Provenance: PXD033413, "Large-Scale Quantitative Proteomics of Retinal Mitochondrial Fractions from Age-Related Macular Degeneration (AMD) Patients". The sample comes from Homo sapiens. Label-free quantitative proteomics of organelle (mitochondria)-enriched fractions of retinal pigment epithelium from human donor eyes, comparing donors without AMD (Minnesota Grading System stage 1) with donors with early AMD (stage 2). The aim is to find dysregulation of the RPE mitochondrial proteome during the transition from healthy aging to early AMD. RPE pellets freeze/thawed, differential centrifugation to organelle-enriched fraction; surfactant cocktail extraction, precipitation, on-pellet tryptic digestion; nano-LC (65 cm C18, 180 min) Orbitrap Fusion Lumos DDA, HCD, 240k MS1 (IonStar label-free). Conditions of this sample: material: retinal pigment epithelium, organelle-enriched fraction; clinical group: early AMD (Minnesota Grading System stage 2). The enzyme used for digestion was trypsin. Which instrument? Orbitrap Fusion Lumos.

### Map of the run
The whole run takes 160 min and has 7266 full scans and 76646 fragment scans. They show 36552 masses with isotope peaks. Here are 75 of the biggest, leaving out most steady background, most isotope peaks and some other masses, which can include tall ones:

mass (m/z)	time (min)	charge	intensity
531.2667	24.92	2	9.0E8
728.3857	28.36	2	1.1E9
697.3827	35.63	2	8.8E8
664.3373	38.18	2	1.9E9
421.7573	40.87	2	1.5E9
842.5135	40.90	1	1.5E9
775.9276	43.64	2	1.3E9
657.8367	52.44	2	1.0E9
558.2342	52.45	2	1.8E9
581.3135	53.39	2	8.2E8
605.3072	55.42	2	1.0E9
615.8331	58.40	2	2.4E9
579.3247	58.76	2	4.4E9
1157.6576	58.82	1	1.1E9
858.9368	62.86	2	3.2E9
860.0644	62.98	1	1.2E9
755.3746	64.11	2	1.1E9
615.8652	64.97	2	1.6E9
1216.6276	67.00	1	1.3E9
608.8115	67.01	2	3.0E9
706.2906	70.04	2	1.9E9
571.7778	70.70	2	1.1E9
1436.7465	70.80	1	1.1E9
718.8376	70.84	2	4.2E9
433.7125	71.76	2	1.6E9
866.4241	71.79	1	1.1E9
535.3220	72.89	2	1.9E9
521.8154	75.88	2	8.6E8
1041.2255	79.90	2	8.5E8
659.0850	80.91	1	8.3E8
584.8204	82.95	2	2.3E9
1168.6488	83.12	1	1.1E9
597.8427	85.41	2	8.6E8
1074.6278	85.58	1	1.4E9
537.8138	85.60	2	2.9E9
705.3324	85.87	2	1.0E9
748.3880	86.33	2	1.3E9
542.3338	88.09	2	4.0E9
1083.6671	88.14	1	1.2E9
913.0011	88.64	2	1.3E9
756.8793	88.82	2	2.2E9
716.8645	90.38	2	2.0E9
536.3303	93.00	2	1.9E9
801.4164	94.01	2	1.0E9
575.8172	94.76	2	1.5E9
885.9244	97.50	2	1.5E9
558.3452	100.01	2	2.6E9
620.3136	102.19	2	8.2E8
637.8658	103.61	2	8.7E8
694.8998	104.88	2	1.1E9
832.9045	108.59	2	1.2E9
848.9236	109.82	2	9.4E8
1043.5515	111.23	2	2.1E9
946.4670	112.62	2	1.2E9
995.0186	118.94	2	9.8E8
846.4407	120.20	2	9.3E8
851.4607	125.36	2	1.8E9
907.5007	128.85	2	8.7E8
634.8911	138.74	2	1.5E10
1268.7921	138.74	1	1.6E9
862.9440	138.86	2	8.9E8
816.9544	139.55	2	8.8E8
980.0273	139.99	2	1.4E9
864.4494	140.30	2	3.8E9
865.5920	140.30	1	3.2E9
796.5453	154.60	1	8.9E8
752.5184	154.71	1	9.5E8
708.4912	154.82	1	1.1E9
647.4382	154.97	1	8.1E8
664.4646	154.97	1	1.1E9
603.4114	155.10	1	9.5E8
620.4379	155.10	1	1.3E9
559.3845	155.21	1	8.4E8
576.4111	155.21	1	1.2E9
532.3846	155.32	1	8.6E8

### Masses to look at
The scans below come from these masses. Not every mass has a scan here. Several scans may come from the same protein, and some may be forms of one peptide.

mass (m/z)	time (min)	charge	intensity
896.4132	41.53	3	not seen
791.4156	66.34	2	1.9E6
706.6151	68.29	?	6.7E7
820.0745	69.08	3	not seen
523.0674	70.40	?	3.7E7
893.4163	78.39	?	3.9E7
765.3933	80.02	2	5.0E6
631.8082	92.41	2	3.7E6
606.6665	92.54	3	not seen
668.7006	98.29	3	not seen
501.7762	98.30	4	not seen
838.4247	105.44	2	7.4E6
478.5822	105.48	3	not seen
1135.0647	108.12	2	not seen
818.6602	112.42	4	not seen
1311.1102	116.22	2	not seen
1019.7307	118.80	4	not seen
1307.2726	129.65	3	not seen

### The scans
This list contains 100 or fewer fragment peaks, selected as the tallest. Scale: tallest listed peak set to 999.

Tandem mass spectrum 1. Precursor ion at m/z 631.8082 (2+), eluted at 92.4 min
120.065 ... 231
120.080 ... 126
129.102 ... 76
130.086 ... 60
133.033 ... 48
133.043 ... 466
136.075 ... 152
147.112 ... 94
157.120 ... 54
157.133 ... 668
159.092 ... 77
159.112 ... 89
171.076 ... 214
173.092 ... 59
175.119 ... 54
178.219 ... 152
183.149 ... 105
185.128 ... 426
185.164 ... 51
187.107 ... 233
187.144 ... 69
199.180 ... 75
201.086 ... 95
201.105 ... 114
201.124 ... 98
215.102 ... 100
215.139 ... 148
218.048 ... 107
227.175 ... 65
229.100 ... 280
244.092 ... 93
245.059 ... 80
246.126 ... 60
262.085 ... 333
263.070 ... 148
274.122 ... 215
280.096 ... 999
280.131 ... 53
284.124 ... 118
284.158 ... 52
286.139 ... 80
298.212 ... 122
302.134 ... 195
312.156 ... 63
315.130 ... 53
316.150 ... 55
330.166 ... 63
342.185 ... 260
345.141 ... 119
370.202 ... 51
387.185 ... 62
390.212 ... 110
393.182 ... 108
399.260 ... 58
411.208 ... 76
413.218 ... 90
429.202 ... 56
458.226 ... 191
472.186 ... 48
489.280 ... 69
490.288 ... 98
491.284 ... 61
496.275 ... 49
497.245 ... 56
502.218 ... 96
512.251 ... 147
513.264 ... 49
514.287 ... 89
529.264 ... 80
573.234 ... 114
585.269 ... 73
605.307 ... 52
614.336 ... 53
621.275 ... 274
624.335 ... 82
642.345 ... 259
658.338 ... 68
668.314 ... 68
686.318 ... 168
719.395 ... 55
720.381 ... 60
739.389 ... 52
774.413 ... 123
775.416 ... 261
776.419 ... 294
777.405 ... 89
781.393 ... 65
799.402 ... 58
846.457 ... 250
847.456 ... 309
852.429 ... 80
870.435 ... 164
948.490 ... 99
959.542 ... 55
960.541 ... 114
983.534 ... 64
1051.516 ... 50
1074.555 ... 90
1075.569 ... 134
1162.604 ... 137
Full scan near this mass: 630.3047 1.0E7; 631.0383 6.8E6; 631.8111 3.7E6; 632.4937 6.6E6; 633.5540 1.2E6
Marked peaks:
120.065 → y1 +T
280.096 → y2 +C[Carbamidomethyl]
393.182 → y3 +I
621.275 → y5 +PM
185.128 → b2 +AI
298.212 → b3 +L
399.260 → b4 +T
514.287 → b5 +D
642.345 → b6 +Q
739.389 → b7 +P
870.435 → b8 +M
983.534 → b9 +I
262.085 → y2-H2O
496.275 → b5-H2O
624.335 → b6-H2O
852.429 → b8-H2O
157.133 → a2
312.156 → int(LTD-H2O)
330.166 → int(LTD)
342.185 → int(PMI)
345.141 → int(TDQ)
458.226 → int(LTDQ)
472.186 → int(DQPM)
502.218 → int(PMIC[Carbamidomethyl])
133.043 → immonium C(cam)
Ranked matches:
1. AILTDQPMIC[Carbamidomethyl]T, probability 0.99
Protein: Retinol dehydrogenase 10 (RDH10, Q8IZV5)

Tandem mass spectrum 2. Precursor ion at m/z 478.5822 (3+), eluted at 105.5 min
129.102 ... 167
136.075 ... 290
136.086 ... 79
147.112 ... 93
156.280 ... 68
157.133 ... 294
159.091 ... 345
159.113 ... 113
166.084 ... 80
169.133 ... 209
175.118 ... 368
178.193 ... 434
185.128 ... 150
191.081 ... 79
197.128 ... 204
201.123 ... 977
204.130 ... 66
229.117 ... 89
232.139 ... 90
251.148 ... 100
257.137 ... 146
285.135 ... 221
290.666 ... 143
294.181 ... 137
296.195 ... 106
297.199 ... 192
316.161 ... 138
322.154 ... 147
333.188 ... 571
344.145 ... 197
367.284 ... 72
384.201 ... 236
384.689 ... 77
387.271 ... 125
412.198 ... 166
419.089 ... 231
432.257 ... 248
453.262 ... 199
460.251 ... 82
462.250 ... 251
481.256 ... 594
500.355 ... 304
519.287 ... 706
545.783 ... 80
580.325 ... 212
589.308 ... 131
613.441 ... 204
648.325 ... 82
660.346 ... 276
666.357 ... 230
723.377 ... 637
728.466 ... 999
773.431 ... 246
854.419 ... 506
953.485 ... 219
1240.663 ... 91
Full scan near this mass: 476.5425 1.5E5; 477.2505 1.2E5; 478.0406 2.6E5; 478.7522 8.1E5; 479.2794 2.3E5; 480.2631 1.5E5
Marked peaks:
175.118 → y1 +R
232.139 → y2 +G
333.188 → y3 +T
432.257 → y4 +V
519.287 → y5 +S
666.357 → y6 +F
723.377 → y7 +G
854.419 → y8 +M
953.485 → y9 +V
545.783 → y10++ +H
197.128 → b2 +PV
481.256 → b4 +FH
580.325 → b5 +V
290.666 → b5++
316.161 → y3-NH3
169.133 → a2
453.262 → a4
384.201 → int(VFH)
Ranked matches:
1. PVFHVMGFSVTGR, probability 0.99
Protein: BOS complex subunit NOMO2 (NOMO2, Q5JPE7) (or a close relative)

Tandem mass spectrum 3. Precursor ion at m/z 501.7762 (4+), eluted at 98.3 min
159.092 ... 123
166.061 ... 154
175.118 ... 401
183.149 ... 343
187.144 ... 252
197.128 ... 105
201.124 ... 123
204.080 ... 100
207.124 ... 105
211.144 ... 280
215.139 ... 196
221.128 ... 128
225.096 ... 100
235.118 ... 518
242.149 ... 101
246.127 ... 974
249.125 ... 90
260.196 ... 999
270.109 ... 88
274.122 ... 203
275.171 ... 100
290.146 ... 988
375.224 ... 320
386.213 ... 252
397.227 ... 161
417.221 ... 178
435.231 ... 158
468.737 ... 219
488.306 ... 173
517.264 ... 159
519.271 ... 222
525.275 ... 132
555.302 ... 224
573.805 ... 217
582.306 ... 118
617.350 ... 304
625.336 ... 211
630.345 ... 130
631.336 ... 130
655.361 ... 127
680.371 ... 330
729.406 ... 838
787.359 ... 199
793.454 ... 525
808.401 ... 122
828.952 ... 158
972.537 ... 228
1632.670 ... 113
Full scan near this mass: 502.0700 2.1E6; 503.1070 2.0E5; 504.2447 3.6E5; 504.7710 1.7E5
Marked peaks:
260.196 → y2 +LK
375.224 → y3 +D
488.306 → y4 +I
617.350 → y5 +E
972.537 → y8 +NLQ
555.302 → y9++ +H
655.361 → y11++ +SL
828.952 → y14++ +SIF
211.144 → b2 +IP
435.231 → b4 +HS
573.805 → b10++
630.345 → b11++ +L
582.306 → b15+++
417.221 → b4-H2O
183.149 → a2
Ranked matches:
1. IPHSIFSLHNLQEIDLK, probability 0.99
Protein: Volume-regulated anion channel subunit LRRC8A (LRRC8A, Q8IWT6)

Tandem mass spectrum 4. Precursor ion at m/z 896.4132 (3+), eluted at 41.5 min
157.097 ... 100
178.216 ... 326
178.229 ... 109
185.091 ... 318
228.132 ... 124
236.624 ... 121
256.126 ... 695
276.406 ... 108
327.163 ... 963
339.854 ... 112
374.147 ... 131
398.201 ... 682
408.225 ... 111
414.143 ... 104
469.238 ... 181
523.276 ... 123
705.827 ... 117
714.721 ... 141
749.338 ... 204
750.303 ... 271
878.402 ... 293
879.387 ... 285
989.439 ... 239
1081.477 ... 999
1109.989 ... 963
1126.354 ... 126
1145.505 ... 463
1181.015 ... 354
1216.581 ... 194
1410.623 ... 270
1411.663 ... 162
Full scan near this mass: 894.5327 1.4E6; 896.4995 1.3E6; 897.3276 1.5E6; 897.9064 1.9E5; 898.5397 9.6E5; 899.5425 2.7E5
Marked peaks:
1410.623 → y13
705.827 → y13++
989.439 → y20++
1081.477 → y22++ +PS
1109.989 → y23++ +G
1145.505 → y24++ +A
1181.015 → y25++ +A
185.091 → b2 +[Acetyl]-AA
256.126 → b3 +A
327.163 → b4 +A
398.201 → b5 +A
469.238 → b6 +A
157.097 → a2
228.132 → a3
Ranked matches:
1. [Acetyl]-AAAAAAGPSPGSGPGDSPEGPEGEAPERR, probability 0.90
Protein: Vacuolar protein sorting-associated protein 51 homolog (VPS51, Q9UID3)

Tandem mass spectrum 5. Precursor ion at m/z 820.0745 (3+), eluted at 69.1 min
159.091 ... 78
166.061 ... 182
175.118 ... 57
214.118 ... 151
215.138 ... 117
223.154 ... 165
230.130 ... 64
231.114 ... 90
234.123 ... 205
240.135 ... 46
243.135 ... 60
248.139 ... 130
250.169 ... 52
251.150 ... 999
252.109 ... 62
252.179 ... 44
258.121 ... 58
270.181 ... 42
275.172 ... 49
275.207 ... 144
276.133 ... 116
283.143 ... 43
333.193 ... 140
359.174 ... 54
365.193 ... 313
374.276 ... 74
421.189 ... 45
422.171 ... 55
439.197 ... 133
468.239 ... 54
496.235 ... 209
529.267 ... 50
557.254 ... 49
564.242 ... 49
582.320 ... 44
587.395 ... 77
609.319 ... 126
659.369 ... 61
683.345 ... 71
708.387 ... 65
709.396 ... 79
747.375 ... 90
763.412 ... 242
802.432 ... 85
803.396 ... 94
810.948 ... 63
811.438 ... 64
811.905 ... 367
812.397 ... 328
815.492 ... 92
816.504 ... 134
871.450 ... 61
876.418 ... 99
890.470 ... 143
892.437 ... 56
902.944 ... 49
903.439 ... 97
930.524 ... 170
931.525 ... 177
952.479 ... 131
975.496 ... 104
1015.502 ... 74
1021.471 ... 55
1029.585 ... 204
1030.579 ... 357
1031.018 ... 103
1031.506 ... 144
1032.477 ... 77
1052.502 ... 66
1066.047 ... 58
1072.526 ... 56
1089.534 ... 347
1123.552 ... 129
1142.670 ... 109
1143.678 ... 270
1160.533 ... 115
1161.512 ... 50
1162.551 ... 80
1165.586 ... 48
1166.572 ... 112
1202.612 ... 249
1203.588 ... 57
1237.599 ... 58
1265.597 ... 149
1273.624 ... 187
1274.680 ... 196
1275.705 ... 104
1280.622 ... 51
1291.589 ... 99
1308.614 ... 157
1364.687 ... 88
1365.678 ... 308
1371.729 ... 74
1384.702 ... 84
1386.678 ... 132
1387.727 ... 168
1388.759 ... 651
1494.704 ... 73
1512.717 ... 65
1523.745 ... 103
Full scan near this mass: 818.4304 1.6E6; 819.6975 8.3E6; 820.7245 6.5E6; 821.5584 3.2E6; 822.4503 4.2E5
Marked peaks:
175.118 → y1 +R
659.369 → y5
871.450 → y7 +PD
1160.533 → y9 +EC[Carbamidomethyl]
1273.624 → y10 +L
1386.678 → y11 +L
1523.745 → y12 +H
902.944 → y15++ +SGH
952.479 → y16++ +V
1066.047 → y19++ +AGV
214.118 → b2 +VN
468.239 → b10++
1072.526 → b11 +H
1021.471 → b19++
439.197 → b5-NH3
903.439 → y15++ iso1
Ranked matches:
1. VNNAGVVSGHHLLEC[Carbamidomethyl]PDELIER, probability 0.90
Protein: Retinol dehydrogenase 10 (RDH10, Q8IZV5)

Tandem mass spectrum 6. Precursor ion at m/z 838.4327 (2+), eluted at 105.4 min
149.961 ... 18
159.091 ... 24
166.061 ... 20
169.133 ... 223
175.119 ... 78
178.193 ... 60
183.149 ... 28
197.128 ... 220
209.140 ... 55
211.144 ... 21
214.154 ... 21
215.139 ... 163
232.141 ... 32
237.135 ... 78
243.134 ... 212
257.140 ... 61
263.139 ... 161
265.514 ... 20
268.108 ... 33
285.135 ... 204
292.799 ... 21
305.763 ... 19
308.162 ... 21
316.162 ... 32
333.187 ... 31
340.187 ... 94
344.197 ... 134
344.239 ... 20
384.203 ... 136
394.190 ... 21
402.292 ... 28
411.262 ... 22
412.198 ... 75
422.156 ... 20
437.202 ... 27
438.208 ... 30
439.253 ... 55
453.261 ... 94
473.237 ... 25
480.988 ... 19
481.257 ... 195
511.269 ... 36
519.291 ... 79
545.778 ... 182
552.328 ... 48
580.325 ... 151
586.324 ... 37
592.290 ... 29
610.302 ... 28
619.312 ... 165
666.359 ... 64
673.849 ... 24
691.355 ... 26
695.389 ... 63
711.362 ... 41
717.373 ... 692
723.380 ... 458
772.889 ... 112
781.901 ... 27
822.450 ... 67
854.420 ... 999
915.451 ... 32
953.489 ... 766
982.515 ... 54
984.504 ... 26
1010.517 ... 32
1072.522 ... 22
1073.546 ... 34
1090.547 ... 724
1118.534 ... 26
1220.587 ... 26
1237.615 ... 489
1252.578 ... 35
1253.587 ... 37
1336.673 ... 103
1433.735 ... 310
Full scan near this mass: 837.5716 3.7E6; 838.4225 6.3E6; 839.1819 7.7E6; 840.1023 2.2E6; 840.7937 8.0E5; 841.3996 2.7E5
Compared with scan 2, this peptide measures about 242.13 Da heavier. Shared peaks include scan 2's y1, y2, y3, y5, y6, y8 and y10++. Moved by the same mass: that scan's b2 to 439.253 (b4 here), b4 to 723.380 (b6 here), b5 to 822.450 (b7 here).
Marked peaks:
175.119 → y1 +R
232.141 → y2 +G
333.187 → y3 +T
519.291 → y5 +SV
666.359 → y6 +F
854.420 → y8 +MG
1090.547 → y10 +HV
545.778 → y10++
1237.615 → y11 +F
619.312 → y11++
1336.673 → y12 +V
1433.735 → y13 +P
717.373 → y13++
781.901 → y14++ +E
243.134 → b2 +IE
340.187 → b3 +P
439.253 → b4 +V
586.324 → b5 +F
723.380 → b6 +H
822.450 → b7 +V
953.489 → b8 +M
1010.517 → b9 +G
316.162 → y3-NH3
1220.587 → y11-NH3
610.302 → y11-H2O++
772.889 → y14-H2O++
215.139 → a2
411.262 → a4
695.389 → a6
982.515 → a9
169.133 → int(PV-CO)
197.128 → int(PV)
209.140 → int(HV-CO)
237.135 → int(HV)
257.140 → int(FH-CO)
285.135 → int(FH)
344.197 → int(PVF)
384.203 → int(VFH)
473.237 → int(EPVF)
481.257 → int(PVFH)
580.325 → int(PVFHV)
711.362 → int(PVFHVM)
Ranked matches:
1. IEPVFHVMGFSVTGR, probability 0.99
Protein: BOS complex subunit NOMO2 (NOMO2, Q5JPE7) (or a close relative)

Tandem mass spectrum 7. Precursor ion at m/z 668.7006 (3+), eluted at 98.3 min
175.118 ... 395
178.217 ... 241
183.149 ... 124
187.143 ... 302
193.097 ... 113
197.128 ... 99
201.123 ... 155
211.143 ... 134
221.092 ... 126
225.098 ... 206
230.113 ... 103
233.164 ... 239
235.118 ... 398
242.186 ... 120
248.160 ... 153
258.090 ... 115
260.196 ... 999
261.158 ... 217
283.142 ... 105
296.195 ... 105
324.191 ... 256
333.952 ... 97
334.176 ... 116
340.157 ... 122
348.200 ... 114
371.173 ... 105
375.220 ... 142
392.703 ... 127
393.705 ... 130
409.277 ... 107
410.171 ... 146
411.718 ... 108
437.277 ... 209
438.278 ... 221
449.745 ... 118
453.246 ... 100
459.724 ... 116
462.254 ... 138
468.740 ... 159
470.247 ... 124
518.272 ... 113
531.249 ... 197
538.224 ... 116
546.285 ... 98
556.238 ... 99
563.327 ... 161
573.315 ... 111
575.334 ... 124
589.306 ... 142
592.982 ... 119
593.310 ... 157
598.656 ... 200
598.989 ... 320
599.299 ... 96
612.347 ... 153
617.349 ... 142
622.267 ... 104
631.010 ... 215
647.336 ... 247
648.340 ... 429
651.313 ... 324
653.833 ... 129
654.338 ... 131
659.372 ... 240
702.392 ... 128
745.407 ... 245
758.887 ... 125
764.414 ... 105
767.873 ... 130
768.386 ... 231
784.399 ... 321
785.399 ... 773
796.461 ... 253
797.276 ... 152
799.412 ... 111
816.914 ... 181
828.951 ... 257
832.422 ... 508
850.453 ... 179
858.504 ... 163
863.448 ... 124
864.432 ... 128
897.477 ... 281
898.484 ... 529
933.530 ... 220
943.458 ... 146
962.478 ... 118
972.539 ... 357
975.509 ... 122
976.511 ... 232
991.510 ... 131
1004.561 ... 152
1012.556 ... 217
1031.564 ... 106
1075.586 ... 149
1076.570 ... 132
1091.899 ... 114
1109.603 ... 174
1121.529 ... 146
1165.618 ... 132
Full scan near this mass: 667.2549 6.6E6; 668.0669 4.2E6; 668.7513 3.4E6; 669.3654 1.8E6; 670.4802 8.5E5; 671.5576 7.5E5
Same neutral mass as scan 3, at another charge and at about the same time. The peaks in common include that scan's b2, y2, y3, y5, y8 and y14++.
Marked peaks:
260.196 → y2 +LK
375.220 → y3 +D
617.349 → y5 +EI
745.407 → y6 +Q
858.504 → y7 +L
972.539 → y8 +N
1109.603 → y9 +H
828.951 → y14++
897.477 → y15++ +H
598.656 → y15+++
631.010 → y16+++ +P
211.143 → b2 +IP
348.200 → b3 +H
758.887 → b13++
242.186 → y2-H2O
546.285 → y9-H2O++
764.414 → b7-H2O
864.432 → b15-NH3++
183.149 → a2
598.989 → y15+++ iso1
Ranked matches:
1. IPHSIFSLHNLQEIDLK, probability 0.99
Protein: Volume-regulated anion channel subunit LRRC8A (LRRC8A, Q8IWT6)

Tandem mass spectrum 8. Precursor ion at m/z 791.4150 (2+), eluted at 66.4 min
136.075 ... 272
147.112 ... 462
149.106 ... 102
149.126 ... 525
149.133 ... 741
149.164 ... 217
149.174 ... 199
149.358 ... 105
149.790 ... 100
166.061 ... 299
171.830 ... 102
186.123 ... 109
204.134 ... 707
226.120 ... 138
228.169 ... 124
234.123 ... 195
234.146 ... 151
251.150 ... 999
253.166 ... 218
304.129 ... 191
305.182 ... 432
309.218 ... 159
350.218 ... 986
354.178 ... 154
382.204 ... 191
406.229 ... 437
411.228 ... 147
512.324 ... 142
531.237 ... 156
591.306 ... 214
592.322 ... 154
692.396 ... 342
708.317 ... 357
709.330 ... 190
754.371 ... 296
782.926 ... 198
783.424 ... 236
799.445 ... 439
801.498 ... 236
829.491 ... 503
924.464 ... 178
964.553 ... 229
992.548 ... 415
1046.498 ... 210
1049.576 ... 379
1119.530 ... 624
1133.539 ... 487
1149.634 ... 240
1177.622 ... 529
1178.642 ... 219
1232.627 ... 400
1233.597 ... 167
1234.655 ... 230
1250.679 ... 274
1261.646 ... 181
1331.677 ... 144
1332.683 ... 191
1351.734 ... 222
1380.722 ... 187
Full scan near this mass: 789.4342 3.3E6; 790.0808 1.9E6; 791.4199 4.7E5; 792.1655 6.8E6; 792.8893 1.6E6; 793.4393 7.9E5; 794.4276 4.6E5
Marked peaks:
147.112 → y1 +K
708.317 → y6
1119.530 → y10
1331.677 → y12 +VL
251.150 → b2 +IH
350.218 → b3 +V
136.075 → immonium Y
1332.683 → y12 iso1
Ranked matches:
1. IHVLPSLNPDGYEK, probability 0.90
Protein: Inactive carboxypeptidase-like protein X2 (CPXM2, Q8N436)
Probable co-eluting peptide: LREIFGLYGQTTGK (2+), giving y2 204.134, y3 305.182, y4 406.229, y6 591.306, y7 754.371, b7 829.491, b8 992.548, b9 1049.576

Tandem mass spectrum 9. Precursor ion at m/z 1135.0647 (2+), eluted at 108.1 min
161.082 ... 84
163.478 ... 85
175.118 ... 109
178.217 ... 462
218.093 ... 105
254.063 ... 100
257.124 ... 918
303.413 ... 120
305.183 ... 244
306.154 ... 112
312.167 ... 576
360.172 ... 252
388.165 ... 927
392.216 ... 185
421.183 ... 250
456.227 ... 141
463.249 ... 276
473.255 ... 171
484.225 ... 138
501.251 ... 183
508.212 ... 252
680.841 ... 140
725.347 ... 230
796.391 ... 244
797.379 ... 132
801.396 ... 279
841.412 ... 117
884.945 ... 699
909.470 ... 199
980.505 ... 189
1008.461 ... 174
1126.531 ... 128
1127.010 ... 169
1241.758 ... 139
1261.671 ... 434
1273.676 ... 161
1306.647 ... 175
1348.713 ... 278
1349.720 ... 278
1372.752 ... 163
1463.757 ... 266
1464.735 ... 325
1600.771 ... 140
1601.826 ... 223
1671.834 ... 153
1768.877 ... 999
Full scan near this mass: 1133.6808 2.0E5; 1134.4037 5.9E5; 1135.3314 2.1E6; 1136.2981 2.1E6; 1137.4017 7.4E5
Marked peaks:
305.183 → y3 +GTK
392.216 → y4 +S
463.249 → y5 +A
725.347 → y7 +FD
796.391 → y8 +A
909.470 → y9 +L
980.505 → y10 +A
1261.671 → y13 +PLA
1348.713 → y14 +S
1463.757 → y15 +D
1600.771 → y16 +H
1671.834 → y17 +A
1768.877 → y18 +P
884.945 → y18++
257.124 → b3 +AAN
388.165 → b4 +M
501.251 → b5 +I
1008.461 → b10
680.841 → b14++
484.225 → b5-NH3
360.172 → a4
473.255 → a5
306.154 → int(PAH)
421.183 → int(PAHD)
456.227 → int(NMIP)
508.212 → int(PAHDS)
1349.720 → y14 iso1
Ranked matches:
1. AANMIPAHDSPLAALAFDASGTK, probability 0.99
Protein: WD repeat domain phosphoinositide-interacting protein 2 (WIPI2, Q9Y4P8)

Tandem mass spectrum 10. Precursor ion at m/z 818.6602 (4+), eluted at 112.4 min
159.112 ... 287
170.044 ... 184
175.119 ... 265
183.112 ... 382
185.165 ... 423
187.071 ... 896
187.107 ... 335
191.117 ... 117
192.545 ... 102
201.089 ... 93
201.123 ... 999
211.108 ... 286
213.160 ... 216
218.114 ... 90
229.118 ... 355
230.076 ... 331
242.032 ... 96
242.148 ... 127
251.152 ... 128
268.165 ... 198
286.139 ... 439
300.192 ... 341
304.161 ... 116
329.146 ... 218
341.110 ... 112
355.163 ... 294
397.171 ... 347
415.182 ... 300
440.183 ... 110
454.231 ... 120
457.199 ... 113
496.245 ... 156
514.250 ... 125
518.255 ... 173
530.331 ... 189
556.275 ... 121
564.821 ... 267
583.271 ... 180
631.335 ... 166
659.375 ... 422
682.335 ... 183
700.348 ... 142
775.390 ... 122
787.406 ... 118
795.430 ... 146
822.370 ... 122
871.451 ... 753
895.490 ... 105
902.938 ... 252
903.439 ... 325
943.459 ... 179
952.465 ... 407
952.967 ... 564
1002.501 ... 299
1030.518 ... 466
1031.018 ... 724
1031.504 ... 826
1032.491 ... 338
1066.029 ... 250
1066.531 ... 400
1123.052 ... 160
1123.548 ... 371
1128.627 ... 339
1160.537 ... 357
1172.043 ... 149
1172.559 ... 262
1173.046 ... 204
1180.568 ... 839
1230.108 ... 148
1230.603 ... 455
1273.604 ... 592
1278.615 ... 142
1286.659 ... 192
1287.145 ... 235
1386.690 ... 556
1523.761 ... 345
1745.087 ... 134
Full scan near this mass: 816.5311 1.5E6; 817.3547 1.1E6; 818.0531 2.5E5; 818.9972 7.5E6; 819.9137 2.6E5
Relative to scan 5, the neutral mass is about 813.41 Da heavier. Recurring here: that scan's y7, y9, y10, y11, y12, y15++, y16++ and y19++.
Marked peaks:
175.119 → y1 +R
304.161 → y2 +E
530.331 → y4 +LI
659.375 → y5 +E
871.451 → y7 +PD
1160.537 → y9 +EC[Carbamidomethyl]
1273.604 → y10 +L
1386.690 → y11 +L
1523.761 → y12 +H
902.938 → y15++ +SGH
952.465 → y16++ +V
1030.518 → y18++ +GV
1066.029 → y19++ +A
1123.052 → y20++ +N
1180.568 → y21++ +N[Deamidated]
1230.108 → y22++ +V
1286.659 → y23++ +L
229.118 → b2 +EV
286.139 → b3 +G
415.182 → b4 +E
514.250 → b5 +V
700.348 → b7 +SV
943.459 → b19++
1172.043 → y21-NH3++
211.108 → b2-H2O
397.171 → b4-H2O
496.245 → b5-H2O
583.271 → b6-H2O
682.335 → b7-H2O
795.430 → b8-H2O
1123.548 → b11-H2O
201.123 → a2
159.112 → int(VS-CO)
185.165 → int(VL-CO)
187.071 → int(GE)
187.107 → int(VS)
213.160 → int(VL)
230.076 → int(N[Deamidated]N)
251.152 → int(HL)
300.192 → int(SVL)
329.146 → int(VN[Deamidated]N)
903.439 → y15++ iso1
952.967 → y16++ iso1
1031.018 → y18++ iso1
1066.531 → y19++ iso1
Ranked matches:
1. EVGEVSVLVN[Deamidated]NAGVVSGHHLLEC[Carbamidomethyl]PDELIER, probability 0.50
2. EVGEVSVLVNN[Deamidated]AGVVSGHHLLEC[Carbamidomethyl]PDELIER, probability 0.45
Positional isomers that this scan does not fully resolve.
Protein: Retinol dehydrogenase 10 (RDH10, Q8IZV5)

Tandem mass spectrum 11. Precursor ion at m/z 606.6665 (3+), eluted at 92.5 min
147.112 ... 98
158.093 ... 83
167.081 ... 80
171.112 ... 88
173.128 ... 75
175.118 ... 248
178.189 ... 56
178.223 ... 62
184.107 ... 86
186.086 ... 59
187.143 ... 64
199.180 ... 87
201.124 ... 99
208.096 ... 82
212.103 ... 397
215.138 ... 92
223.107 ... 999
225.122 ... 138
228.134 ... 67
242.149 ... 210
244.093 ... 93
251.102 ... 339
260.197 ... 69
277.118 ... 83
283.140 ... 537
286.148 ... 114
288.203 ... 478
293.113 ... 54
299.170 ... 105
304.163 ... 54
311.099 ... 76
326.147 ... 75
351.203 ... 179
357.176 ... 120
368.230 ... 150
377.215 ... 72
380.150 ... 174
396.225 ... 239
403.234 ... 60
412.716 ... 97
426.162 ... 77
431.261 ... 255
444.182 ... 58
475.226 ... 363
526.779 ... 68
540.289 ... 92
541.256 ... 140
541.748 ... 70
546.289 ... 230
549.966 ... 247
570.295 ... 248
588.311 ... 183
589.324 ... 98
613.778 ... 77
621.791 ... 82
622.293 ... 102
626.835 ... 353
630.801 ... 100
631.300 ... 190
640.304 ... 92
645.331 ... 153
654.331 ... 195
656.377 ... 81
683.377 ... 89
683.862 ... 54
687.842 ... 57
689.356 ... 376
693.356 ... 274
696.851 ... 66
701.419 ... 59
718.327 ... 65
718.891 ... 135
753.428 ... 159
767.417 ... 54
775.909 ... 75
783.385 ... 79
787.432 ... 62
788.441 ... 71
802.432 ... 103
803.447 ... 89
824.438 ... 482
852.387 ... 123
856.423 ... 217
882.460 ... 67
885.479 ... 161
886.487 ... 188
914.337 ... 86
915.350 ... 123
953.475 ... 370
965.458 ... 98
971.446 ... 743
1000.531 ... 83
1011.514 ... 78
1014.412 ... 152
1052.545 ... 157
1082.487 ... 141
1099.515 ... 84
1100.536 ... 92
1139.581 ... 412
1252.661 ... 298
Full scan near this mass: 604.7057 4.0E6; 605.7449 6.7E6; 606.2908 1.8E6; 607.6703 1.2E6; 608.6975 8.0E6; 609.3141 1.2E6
Marked peaks:
175.118 → y1 +R
288.203 → y2 +I
403.234 → y3 +D
540.289 → y4 +H
654.331 → y5 +N
767.417 → y6 +I
824.438 → y7 +G
412.716 → y7++
953.475 → y8 +E
1052.545 → y9 +V
526.779 → y9++
1139.581 → y10 +S
570.295 → y10++
1252.661 → y11 +I
626.835 → y11++
683.377 → y12++ +I
718.891 → y13++ +A
775.909 → y14++ +N
549.966 → y15+++ +P
171.112 → b2 +GI
158.093 → y1-NH3
283.140 → int(PNA)
299.170 → int(NAI)
396.225 → int(IPNA)
Ranked matches:
1. GIPNAIISVEGINHDIR, probability 0.99
Protein: Inactive carboxypeptidase-like protein X2 (CPXM2, Q8N436)

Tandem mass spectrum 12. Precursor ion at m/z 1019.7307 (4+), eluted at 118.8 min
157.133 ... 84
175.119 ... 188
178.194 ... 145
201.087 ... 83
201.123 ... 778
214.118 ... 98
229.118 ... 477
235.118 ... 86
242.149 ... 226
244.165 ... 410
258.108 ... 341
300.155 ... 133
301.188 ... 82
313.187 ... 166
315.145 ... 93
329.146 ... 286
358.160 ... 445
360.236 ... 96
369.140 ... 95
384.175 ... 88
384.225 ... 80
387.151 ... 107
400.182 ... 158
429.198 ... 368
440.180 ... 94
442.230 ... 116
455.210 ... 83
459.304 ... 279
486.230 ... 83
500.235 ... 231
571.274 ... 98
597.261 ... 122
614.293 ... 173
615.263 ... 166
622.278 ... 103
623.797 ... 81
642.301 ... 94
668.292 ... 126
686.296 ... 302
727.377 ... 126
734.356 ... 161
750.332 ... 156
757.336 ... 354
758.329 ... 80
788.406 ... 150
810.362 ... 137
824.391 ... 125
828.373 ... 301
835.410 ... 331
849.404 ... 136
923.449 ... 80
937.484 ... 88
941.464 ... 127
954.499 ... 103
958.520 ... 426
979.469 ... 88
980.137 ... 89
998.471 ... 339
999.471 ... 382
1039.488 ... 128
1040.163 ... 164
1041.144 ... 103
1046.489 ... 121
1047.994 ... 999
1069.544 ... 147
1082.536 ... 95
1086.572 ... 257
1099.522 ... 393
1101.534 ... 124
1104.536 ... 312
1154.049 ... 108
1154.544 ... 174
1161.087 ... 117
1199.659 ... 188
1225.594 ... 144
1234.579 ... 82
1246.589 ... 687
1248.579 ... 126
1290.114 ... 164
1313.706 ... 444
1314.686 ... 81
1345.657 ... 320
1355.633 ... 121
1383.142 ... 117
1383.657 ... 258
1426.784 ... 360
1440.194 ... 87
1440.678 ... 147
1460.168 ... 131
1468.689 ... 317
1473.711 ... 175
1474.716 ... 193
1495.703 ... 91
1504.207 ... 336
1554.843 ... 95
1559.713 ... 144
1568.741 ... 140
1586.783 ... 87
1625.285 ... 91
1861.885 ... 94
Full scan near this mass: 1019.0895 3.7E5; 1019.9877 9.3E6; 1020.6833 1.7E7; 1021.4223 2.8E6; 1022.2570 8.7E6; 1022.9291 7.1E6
Marked peaks:
175.119 → y1 +R
360.236 → y3 +GK
459.304 → y4 +V
734.356 → y6 +C[Carbamidomethyl]D
835.410 → y7 +T
998.471 → y8 +Y
1099.522 → y9 +T
1246.589 → y10 +F
623.797 → y10++
1345.657 → y11 +V
1473.711 → y12 +Q
1586.783 → y13 +L
999.471 → y16++ +HC[Carbamidomethyl]N
1047.994 → y17++ +P
1104.536 → y18++ +L
1161.087 → y19++ +I
1225.594 → y20++ +E
1290.114 → y21++ +E
1383.142 → y23++ +GE
1468.689 → y25++ +GN
979.469 → y25+++
1504.207 → y26++ +A
229.118 → b2 +DL
358.160 → b3 +E
429.198 → b4 +A
500.235 → b5 +A
615.263 → b6 +D
686.296 → b7 +A
757.336 → b8 +A
828.373 → b9 +A
941.464 → b10 +L
1039.488 → y17-NH3++
1460.168 → y25-NH3++
1495.703 → y26-NH3++
1559.713 → y27-NH3++
668.292 → b7-H2O
810.362 → b9-H2O
923.449 → b10-H2O
201.123 → a2
201.087 → int(EA)
214.118 → int(AAA)
235.118 → int(PH)
242.149 → int(LQ)
258.108 → int(AAD)
313.187 → int(ALQ)
329.146 → int(AADA)
384.225 → int(AALQ)
387.151 → int(EAAD)
622.278 → int(PHC[Carbamidomethyl]NL)
750.332 → int(PHC[Carbamidomethyl]NLQ)
1474.716 → y12 iso1
Ranked matches:
1. DLEAADAAALQAGNGEEEILPHC[Carbamidomethyl]NLQVFTYTC[Carbamidomethyl]DVGKR, probability 0.99
Protein: Retinol dehydrogenase 10 (RDH10, Q8IZV5)

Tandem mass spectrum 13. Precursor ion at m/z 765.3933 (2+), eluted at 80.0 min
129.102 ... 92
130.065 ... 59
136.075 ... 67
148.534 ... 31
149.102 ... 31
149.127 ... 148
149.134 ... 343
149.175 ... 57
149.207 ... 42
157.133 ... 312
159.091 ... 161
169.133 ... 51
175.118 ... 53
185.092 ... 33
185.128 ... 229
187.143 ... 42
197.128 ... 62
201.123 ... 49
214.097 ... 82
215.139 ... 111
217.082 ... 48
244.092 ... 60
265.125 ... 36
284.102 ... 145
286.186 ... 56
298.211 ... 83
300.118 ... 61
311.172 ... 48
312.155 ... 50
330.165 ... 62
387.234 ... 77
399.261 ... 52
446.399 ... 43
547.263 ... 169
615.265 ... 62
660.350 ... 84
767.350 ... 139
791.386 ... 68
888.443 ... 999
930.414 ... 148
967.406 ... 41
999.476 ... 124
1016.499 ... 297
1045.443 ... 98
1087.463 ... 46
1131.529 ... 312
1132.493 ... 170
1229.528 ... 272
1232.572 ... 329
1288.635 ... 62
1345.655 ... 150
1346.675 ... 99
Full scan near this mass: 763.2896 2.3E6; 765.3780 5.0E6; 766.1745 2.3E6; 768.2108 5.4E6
Relative to scan 1, this peptide measures about 267.17 Da heavier. Shared peaks include that scan's b2, b3 and b4. Shifted by that mass: that scan's y1 to 387.234 (y3 here), y2 to 547.263 (y4 here), y3 to 660.350 (y5 here), y5 to 888.443 (y7 here).
Marked peaks:
286.186 → y2 +PR[Methyl]
387.234 → y3 +T
547.263 → y4 +C[Carbamidomethyl]
660.350 → y5 +I
791.386 → y6 +M
888.443 → y7 +P
1016.499 → y8 +Q
1131.529 → y9 +D
1232.572 → y10 +T
1345.655 → y11 +L
185.128 → b2 +AI
298.211 → b3 +L
399.261 → b4 +T
999.476 → y8-NH3
157.133 → a2
187.143 → int(LT-CO)
197.128 → int(LT-H2O)
215.139 → int(LT)
217.082 → int(TD)
244.092 → int(DQ)
312.155 → int(LTD-H2O)
330.165 → int(LTD)
Ranked matches:
1. AILTDQPMIC[Carbamidomethyl]TPR[Methyl], probability 0.70
Protein: Retinol dehydrogenase 10 (RDH10, Q8IZV5), if the peptide is right

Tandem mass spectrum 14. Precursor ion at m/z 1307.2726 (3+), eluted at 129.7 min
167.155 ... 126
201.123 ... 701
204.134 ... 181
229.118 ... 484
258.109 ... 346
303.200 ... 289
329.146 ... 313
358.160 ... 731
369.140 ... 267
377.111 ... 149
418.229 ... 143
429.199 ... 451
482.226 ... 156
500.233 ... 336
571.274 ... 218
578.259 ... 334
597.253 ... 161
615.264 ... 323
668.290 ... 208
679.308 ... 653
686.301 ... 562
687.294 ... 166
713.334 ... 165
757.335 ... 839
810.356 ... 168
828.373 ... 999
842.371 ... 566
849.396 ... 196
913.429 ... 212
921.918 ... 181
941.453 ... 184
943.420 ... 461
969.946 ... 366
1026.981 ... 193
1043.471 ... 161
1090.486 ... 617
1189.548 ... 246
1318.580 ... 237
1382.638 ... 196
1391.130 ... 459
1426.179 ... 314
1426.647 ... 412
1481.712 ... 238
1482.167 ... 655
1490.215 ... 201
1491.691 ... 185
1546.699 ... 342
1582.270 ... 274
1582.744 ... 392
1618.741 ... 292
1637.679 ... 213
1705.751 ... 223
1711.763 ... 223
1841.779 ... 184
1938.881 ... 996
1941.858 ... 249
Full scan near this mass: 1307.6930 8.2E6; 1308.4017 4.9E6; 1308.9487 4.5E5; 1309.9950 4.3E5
Relative to scan 12, the neutral mass is about 156.10 Da lighter. The peaks in common include that scan's b3, b4, b5, b6, b7, b8, b9 and b10. Moved by the same mass: that scan's y3 to 204.134 (y2 here), y4 to 303.200 (y3 here), y6 to 578.259 (y5 here), y7 to 679.308 (y6 here), y8 to 842.371 (y7 here).
Marked peaks:
204.134 → y2 +GK
303.200 → y3 +V
418.229 → y4 +D
578.259 → y5 +C[Carbamidomethyl]
679.308 → y6 +T
842.371 → y7 +Y
943.420 → y8 +T
1090.486 → y9 +F
1189.548 → y10 +V
1938.881 → y16
969.946 → y16++
229.118 → b2 +DL
358.160 → b3 +E
429.199 → b4 +A
500.233 → b5 +A
615.264 → b6 +D
686.301 → b7 +A
757.335 → b8 +A
828.373 → b9 +A
941.453 → b10 +L
482.226 → b5-H2O
597.253 → b6-H2O
668.290 → b7-H2O
810.356 → b9-H2O
201.123 → a2
258.109 → int(AAD)
329.146 → int(AADA)
377.111 → int(TC[Carbamidomethyl]D)
Ranked matches:
1. DLEAADAAALQAGNGEEEILPHC[Carbamidomethyl]NLQVFTYTC[Carbamidomethyl]DVGK, probability 0.99
Protein: Retinol dehydrogenase 10 (RDH10, Q8IZV5)

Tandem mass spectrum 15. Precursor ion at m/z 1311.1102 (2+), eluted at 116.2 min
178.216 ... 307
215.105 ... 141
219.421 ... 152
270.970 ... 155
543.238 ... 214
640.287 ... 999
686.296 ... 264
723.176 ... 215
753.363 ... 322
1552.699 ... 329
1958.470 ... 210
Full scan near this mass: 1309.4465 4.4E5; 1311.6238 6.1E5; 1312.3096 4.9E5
Marked peaks:
543.238 → y4
640.287 → y5 +P
753.363 → y6 +L
1552.699 → y14
686.296 → b7
Ranked matches:
1. DLEAADAAALQAGNGEEEILPHC[Carbamidomethyl]NL, probability 0.60
Protein: Retinol dehydrogenase 10 (RDH10, Q8IZV5), if the peptide is right

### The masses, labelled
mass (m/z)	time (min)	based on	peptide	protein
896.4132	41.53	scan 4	[Acetyl]-AAAAAAGPSPGSGPGDSPEGPEGEAPERR	VPS51
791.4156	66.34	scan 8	IHVLPSLNPDGYEK	CPXM2
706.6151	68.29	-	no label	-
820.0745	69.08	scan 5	VNNAGVVSGHHLLEC[Carbamidomethyl]PDELIER	RDH10
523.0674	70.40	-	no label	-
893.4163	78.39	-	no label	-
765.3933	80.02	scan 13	AILTDQPMIC[Carbamidomethyl]TPR[Methyl] (uncertain)	RDH10, if the peptide is right
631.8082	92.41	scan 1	AILTDQPMIC[Carbamidomethyl]T	RDH10
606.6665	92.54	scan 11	GIPNAIISVEGINHDIR	CPXM2
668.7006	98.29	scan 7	IPHSIFSLHNLQEIDLK	LRRC8A
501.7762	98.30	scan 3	IPHSIFSLHNLQEIDLK	LRRC8A
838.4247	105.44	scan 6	IEPVFHVMGFSVTGR	NOMO2 (or a close relative)
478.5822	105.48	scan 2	PVFHVMGFSVTGR	NOMO2 (or a close relative)
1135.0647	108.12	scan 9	AANMIPAHDSPLAALAFDASGTK	WIPI2
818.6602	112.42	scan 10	EVGEVSVLVN[Deamidated]NAGVVSGHHLLEC[Carbamidomethyl]PDELIER (site uncertain)	RDH10
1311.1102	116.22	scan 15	DLEAADAAALQAGNGEEEILPHC[Carbamidomethyl]NL (uncertain)	RDH10, if the peptide is right
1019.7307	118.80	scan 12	DLEAADAAALQAGNGEEEILPHC[Carbamidomethyl]NLQVFTYTC[Carbamidomethyl]DVGKR	RDH10
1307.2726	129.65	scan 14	DLEAADAAALQAGNGEEEILPHC[Carbamidomethyl]NLQVFTYTC[Carbamidomethyl]DVGK	RDH10

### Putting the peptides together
- Scans 1, 5, 10, 12 and 14: 5 peptides of Retinol dehydrogenase 10 (RDH10, Q8IZV5). These scans cover residues 86-122, 135-164 and 279-289 of its 341 residues. Scans 13 and 15 may belong here too.
- Scans 2 and 6: 2 peptides of BOS complex subunit NOMO2 (NOMO2, Q5JPE7). These scans cover residues 320-334 of its 1267 residues. Each could also come from a close relative.
- Scans 8 and 11: 2 peptides of Inactive carboxypeptidase-like protein X2 (CPXM2, Q8N436). These scans cover residues 416-429 and 655-671 of its 756 residues.